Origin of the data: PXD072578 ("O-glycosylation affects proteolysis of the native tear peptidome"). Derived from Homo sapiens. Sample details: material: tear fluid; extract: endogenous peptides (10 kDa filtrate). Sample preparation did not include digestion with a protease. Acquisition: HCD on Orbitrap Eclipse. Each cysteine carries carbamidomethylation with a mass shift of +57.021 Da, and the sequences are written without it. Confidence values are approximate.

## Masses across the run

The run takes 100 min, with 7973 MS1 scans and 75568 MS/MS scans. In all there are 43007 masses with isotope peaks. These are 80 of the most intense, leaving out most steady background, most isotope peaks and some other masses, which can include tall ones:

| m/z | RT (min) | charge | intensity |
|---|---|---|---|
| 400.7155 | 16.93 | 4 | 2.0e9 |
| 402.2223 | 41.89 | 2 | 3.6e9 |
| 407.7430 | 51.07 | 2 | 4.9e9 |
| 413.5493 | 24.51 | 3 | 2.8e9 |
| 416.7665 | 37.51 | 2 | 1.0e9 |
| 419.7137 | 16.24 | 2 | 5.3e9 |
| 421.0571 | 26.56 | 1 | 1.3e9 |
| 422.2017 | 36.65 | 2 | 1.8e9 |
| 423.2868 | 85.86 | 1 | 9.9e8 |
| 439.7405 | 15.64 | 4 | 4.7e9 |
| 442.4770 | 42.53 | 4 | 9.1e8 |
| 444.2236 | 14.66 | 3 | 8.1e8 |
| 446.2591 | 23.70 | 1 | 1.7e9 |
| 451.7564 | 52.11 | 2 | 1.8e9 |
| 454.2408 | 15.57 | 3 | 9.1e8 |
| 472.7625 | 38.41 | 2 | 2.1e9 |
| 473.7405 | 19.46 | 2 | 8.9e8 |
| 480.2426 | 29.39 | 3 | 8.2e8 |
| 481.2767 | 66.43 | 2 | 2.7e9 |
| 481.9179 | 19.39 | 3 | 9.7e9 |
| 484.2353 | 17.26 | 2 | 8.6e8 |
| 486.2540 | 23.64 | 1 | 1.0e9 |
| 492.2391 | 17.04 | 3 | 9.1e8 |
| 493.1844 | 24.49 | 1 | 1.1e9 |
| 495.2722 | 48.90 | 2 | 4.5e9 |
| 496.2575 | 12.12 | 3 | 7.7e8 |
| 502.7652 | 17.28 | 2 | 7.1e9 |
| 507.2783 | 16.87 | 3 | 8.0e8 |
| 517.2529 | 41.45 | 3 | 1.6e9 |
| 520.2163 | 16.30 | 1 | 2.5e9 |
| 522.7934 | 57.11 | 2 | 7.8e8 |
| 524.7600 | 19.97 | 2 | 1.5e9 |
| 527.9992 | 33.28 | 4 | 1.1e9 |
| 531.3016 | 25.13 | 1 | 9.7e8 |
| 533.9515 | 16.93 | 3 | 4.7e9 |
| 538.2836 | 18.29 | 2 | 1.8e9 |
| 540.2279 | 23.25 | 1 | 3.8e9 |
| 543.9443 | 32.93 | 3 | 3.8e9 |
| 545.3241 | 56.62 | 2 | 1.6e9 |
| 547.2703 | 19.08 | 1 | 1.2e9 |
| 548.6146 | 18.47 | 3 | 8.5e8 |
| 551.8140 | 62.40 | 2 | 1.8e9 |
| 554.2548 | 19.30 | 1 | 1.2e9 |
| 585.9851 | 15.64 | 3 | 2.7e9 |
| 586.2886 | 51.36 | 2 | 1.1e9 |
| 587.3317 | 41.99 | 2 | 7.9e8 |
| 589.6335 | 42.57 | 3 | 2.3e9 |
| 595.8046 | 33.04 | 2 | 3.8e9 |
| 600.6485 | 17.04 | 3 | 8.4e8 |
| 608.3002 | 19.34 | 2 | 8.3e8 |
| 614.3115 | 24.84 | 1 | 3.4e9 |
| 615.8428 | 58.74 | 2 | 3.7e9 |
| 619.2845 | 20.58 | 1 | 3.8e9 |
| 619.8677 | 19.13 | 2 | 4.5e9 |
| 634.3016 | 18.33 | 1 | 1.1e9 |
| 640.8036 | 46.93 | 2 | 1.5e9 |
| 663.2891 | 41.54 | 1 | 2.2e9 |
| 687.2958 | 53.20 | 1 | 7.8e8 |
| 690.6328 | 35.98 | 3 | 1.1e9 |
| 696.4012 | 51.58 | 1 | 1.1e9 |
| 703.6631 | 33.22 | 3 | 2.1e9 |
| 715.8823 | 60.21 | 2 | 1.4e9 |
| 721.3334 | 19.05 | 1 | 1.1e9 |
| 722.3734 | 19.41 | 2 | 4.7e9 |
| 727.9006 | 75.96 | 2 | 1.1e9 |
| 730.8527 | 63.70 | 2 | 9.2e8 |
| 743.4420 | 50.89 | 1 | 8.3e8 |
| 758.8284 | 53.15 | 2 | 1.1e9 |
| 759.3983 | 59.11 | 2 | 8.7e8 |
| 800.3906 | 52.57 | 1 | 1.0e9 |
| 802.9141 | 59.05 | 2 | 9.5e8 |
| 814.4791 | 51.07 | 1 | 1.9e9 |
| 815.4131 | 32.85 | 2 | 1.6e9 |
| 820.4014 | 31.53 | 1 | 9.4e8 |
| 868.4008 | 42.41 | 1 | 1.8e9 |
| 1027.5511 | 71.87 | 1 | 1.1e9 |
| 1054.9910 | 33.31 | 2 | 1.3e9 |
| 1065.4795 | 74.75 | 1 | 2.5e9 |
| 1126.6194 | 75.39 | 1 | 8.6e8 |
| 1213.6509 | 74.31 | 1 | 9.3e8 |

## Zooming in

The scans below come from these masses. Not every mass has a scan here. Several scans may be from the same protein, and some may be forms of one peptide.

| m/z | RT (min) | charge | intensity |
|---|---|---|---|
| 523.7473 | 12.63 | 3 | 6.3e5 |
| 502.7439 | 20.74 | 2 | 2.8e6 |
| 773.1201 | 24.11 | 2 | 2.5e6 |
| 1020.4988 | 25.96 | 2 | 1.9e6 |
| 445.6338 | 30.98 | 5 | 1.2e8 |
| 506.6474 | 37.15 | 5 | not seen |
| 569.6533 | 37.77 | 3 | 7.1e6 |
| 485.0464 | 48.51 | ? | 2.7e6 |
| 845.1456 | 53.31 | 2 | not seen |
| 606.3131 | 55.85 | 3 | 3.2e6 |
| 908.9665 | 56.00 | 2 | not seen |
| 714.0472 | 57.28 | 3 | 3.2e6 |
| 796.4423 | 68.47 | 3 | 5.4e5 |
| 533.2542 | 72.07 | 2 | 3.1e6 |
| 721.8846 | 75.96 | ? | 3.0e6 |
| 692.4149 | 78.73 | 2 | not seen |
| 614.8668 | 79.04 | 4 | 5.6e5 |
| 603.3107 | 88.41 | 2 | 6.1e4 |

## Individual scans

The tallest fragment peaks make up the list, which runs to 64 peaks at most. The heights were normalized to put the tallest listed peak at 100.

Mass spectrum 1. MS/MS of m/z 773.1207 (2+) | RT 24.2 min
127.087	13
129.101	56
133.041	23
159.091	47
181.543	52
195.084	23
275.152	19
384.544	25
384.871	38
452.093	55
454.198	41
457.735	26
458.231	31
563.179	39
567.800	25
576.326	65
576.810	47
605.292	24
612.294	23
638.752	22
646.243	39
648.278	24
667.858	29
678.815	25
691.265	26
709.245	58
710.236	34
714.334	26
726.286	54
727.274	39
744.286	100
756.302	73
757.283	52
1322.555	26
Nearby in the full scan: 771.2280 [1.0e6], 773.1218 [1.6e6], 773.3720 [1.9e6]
Explained peaks: nothing assigned
Call: not identified

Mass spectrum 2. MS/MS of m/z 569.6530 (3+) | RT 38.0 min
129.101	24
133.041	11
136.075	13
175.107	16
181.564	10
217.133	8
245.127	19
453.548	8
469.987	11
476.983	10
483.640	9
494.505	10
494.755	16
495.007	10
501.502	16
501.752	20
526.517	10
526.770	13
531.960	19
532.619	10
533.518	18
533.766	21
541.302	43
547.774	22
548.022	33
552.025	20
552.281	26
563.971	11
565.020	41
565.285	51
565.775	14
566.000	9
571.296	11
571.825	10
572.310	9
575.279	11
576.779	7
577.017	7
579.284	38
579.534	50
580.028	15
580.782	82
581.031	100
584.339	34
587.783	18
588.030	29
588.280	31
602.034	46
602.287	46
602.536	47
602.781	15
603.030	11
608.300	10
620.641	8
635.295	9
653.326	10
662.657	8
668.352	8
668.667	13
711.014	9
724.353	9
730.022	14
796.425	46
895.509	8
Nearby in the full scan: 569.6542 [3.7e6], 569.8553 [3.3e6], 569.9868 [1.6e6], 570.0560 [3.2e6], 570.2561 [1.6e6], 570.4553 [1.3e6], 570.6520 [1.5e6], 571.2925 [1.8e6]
Explained peaks: nothing assigned
Call: no confident match

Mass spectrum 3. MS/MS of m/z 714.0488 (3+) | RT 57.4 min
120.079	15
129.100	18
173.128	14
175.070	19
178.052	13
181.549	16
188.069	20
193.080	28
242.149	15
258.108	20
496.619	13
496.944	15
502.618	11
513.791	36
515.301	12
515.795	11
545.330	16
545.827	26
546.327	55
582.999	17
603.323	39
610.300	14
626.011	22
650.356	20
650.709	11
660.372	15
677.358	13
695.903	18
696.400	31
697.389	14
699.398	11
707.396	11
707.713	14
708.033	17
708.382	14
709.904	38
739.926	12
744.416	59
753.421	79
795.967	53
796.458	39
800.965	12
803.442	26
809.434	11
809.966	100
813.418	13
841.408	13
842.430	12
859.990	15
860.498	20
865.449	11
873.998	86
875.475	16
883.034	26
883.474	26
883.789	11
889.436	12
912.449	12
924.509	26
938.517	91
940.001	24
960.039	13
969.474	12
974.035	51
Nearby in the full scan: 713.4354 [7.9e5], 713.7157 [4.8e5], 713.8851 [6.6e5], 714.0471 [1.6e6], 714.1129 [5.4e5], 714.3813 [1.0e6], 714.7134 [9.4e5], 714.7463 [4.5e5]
Explained peaks: nothing assigned
Call: unknown

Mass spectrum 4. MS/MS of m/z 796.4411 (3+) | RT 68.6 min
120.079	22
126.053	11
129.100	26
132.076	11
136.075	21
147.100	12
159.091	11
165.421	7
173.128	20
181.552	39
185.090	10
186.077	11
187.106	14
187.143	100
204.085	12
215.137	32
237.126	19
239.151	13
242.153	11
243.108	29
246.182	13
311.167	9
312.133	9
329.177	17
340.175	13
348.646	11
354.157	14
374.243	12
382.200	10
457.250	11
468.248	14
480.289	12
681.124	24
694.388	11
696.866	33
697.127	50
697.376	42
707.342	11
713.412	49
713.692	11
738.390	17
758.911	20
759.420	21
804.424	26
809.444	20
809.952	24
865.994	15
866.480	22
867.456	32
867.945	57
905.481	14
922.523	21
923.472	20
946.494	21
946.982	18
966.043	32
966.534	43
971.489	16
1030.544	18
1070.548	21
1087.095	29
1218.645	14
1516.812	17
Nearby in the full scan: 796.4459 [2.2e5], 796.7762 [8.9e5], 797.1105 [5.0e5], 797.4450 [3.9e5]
Explained peaks: 187.143 (a2); 713.412 (y6); 215.137 (b2); 966.043 (y17++); 1087.095 (y19++); 809.952 (y14++ isotope); 922.523 (y16++); 758.911 (y13++); 809.444 (y14++); 1516.812 (y13); 329.177 (b3); 865.994 (y15++); 246.182 (y2); 374.243 (y3); 457.250 (b4); 311.167 (b3-H2O)
Call: TINQSLLTPLHVEIDPEIQKV
Estimated probability: 0.99

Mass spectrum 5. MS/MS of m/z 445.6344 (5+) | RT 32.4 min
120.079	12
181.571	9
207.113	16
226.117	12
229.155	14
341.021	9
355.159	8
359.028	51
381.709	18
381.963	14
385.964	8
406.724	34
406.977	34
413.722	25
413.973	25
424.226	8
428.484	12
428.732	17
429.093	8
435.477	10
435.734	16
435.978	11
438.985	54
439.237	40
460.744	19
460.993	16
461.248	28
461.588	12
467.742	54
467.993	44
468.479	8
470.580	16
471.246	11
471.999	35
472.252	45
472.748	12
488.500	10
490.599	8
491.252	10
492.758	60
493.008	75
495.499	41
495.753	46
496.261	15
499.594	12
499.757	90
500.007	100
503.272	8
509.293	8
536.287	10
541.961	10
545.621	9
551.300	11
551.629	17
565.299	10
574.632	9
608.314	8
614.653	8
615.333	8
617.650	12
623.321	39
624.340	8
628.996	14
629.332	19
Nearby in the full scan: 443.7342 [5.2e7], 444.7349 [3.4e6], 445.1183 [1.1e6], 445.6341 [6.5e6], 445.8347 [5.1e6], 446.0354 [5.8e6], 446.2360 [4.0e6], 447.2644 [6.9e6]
Explained peaks: nothing assigned
Call: no confident match

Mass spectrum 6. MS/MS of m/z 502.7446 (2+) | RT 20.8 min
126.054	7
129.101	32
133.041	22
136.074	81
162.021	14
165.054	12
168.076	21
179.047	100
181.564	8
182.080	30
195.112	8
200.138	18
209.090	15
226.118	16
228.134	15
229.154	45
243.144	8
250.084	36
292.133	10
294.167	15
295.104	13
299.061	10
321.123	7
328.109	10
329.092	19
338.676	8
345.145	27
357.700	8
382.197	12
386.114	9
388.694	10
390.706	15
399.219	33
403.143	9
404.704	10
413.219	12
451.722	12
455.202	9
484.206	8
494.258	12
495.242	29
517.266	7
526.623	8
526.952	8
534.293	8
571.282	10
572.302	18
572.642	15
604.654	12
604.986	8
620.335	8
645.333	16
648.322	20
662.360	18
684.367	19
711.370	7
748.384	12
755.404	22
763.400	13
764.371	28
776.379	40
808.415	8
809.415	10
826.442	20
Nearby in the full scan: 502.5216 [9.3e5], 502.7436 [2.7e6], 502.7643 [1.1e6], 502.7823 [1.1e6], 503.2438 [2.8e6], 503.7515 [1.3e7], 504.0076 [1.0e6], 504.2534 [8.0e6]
Explained peaks: 179.047 (y1); 250.084 (y2); 133.041 (Imm-C(cam)); 755.404 (b7); 826.442 (b8); 684.367 (b6); 226.118 (b2-NH3); 571.282 (b5); 809.415 (b8-NH3); 243.144 (b2); 321.123 (y3)
Call: KNQAEIAAC
Estimated probability: 0.95

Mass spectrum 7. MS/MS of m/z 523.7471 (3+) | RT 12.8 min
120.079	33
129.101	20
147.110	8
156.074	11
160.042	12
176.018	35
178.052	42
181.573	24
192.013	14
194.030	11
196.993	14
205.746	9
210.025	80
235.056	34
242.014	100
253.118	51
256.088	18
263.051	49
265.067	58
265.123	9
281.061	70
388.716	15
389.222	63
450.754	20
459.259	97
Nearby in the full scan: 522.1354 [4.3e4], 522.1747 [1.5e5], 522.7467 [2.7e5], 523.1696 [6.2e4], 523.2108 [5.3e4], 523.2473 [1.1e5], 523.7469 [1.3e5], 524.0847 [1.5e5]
Explained peaks: nothing assigned
Call: not identified

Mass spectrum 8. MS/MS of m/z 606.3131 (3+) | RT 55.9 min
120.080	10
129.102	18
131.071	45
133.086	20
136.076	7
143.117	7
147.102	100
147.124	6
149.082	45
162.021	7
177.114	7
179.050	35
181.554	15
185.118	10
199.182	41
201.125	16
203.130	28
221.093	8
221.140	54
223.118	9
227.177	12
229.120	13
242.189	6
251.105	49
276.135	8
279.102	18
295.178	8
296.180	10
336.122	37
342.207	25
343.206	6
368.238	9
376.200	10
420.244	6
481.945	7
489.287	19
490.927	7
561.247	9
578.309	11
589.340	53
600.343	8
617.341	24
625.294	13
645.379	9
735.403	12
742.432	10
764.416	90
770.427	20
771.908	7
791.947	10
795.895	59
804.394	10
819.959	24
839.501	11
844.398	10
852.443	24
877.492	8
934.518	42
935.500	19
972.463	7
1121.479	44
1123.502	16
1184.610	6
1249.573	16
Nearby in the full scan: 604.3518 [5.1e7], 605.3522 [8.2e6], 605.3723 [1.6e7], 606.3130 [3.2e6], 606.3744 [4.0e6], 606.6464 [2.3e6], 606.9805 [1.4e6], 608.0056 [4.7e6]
Explained peaks: 795.895 (y14++); 1121.479 (y10); 199.182 (a2); 179.050 (y1); 342.207 (b3); 819.959 (b15++); 852.443 (y15++); 770.427 (b14++); 1249.573 (y11); 625.294 (y11++); 227.177 (b2); 561.247 (y10++); 368.238 (b7-H2O++)
Call: ILDIIKGEMSRPGEVC
Estimated probability: 0.90

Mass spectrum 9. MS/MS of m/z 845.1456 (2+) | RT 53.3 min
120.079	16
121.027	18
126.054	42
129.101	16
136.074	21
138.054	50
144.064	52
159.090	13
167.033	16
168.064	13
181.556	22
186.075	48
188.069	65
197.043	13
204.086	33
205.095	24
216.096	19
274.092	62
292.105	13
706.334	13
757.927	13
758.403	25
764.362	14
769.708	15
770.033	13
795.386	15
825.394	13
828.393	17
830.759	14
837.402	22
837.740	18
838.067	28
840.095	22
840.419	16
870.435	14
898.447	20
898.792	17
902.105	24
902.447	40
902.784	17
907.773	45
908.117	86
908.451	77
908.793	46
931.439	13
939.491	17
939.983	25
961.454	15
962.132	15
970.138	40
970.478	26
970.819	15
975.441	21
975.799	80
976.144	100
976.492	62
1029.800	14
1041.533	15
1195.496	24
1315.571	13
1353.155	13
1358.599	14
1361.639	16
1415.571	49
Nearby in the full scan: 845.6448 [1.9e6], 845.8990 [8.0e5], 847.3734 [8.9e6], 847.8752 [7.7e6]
Explained peaks: nothing assigned
Call: no confident match

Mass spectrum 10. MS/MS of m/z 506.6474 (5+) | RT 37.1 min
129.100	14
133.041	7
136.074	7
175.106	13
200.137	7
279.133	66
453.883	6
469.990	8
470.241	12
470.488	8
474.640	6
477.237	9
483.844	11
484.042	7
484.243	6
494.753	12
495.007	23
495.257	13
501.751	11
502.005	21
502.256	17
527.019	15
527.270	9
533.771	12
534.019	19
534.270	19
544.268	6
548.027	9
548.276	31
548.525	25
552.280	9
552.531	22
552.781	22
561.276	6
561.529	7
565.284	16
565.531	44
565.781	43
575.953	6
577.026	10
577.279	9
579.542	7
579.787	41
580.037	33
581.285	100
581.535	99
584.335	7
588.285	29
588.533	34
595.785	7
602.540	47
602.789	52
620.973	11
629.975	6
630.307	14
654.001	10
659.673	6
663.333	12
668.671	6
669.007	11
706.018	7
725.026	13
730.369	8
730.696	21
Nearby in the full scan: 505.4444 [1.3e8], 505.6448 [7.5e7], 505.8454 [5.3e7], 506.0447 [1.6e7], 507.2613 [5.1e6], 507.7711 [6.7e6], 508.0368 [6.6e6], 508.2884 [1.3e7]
Explained peaks: nothing assigned
Call: none found

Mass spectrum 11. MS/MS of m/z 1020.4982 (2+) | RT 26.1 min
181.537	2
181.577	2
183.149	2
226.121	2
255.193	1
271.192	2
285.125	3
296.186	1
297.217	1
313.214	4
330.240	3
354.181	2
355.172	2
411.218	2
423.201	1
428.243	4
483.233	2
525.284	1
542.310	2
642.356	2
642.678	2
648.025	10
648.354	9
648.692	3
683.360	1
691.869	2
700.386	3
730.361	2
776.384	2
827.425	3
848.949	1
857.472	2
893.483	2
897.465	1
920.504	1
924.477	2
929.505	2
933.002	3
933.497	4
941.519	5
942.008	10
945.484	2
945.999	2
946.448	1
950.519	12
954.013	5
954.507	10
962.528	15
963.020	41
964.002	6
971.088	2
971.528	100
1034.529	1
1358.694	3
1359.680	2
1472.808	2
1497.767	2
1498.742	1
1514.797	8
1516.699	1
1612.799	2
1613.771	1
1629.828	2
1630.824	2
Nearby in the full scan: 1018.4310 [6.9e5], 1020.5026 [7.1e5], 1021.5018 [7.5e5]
Explained peaks: 954.507 (b7); 428.243 (b3); 313.214 (b2); 411.218 (b3-NH3); 945.484 (b17-H2O++); 1612.799 (y15); 897.465 (b16-NH3++); 296.186 (b2-NH3); 1034.529 (b8-NH3); 1498.742 (b13)
Call: RRDQQRNPGTSTTPSQPN
Estimated probability: 0.60

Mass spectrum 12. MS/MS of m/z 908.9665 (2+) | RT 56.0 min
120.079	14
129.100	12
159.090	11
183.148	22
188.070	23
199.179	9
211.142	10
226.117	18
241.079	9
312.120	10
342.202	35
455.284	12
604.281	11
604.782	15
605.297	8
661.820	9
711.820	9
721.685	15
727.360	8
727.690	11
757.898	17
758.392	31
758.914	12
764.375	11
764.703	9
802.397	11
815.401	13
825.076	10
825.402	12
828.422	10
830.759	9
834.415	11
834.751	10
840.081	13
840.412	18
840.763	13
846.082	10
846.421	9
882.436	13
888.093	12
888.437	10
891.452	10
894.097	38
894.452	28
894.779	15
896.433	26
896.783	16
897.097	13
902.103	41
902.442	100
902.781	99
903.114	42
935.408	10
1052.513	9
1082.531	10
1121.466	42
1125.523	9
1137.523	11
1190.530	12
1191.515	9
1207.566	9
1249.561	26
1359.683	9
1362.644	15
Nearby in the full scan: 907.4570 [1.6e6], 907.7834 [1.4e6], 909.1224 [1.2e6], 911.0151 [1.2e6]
Same neutral mass as scan 8, in a different charge state and at about the same time. Shared peaks include that scan's b3, y10 and y11.
Explained peaks: 1121.466 (y10); 342.202 (b3); 1249.561 (y11); 1362.644 (y12); 455.284 (b4); 935.408 (y8); 199.179 (a2)
Call: ILDIIKGEMSRPGEVC
Estimated probability: 0.90

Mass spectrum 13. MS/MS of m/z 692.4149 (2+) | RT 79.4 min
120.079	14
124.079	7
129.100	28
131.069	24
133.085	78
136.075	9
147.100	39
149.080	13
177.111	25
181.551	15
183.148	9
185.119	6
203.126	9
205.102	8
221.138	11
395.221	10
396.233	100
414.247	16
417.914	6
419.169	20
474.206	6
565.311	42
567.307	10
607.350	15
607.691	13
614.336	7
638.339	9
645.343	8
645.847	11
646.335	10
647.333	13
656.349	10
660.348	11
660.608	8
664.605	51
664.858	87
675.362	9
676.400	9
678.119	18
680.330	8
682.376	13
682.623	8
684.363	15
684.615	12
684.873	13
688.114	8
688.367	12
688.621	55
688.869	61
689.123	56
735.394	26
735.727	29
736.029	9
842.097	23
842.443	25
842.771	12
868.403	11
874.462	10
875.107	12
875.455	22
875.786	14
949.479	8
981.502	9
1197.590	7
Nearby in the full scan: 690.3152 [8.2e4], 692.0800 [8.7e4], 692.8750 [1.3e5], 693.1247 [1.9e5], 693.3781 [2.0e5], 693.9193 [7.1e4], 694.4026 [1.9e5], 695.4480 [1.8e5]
Explained peaks: nothing assigned
Call: no peptide assigned

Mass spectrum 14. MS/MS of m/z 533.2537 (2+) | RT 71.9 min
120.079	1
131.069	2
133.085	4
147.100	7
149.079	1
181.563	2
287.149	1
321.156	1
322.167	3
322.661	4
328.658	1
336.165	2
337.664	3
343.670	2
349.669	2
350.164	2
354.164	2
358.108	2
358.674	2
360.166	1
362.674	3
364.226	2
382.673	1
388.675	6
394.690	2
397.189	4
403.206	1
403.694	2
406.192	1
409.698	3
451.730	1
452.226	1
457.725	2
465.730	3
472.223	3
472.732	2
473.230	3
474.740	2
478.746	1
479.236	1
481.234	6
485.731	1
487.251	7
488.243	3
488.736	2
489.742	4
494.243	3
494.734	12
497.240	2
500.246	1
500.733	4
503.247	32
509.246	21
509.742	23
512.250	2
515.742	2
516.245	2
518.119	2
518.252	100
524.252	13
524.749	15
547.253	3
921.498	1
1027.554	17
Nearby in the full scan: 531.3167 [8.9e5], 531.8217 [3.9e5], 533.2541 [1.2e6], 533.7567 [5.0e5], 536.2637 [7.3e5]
Explained peaks: nothing assigned
Call: no peptide assigned

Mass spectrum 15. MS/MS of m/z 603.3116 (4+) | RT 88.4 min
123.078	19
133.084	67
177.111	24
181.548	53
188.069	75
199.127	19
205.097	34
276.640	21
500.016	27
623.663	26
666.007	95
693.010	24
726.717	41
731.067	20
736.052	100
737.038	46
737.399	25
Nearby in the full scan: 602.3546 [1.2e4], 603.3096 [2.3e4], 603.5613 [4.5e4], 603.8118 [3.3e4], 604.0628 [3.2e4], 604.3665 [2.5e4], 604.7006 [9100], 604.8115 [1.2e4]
Explained peaks: nothing assigned
Call: unassigned

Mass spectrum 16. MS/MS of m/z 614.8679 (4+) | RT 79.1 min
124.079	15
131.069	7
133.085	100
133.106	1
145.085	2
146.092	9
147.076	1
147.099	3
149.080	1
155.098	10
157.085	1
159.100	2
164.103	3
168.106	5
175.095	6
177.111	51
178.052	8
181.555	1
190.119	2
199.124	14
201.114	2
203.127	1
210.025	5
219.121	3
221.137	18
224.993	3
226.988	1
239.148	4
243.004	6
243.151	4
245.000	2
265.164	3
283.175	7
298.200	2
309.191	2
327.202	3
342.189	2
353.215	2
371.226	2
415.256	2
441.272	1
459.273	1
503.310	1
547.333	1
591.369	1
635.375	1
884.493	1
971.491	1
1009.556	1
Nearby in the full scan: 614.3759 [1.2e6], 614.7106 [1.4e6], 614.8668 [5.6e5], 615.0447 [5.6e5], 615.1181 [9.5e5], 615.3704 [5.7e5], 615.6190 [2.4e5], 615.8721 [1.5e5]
Explained peaks: nothing assigned
Call: unknown

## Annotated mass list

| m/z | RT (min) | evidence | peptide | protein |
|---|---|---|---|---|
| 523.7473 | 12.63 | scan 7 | no label | - |
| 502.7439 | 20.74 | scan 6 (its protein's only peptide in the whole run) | KNQAEIAAC | PEBP4 (rests on one peptide) |
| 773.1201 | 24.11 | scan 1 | no label | - |
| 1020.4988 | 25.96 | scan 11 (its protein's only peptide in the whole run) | RRDQQRNPGTSTTPSQPN (uncertain) | IGFBP6, if the peptide is right (rests on one peptide) |
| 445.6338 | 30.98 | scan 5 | no label | - |
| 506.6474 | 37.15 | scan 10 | no label | - |
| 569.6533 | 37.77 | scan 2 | no label | - |
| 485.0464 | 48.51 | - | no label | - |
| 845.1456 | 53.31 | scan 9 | no label | - |
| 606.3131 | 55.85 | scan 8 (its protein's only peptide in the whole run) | ILDIIKGEMSRPGEVC | PSAP (rests on one peptide) |
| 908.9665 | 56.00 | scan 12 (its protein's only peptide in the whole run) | ILDIIKGEMSRPGEVC | PSAP (rests on one peptide) |
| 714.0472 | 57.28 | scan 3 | no label | - |
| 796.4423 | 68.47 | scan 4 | TINQSLLTPLHVEIDPEIQKV | KRT4 (or a close relative), a contaminant |
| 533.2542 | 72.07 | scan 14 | no label | - |
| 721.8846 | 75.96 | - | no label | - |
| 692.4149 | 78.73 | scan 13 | no label | - |
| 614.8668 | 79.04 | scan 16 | no label | - |
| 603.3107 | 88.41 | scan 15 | no label | - |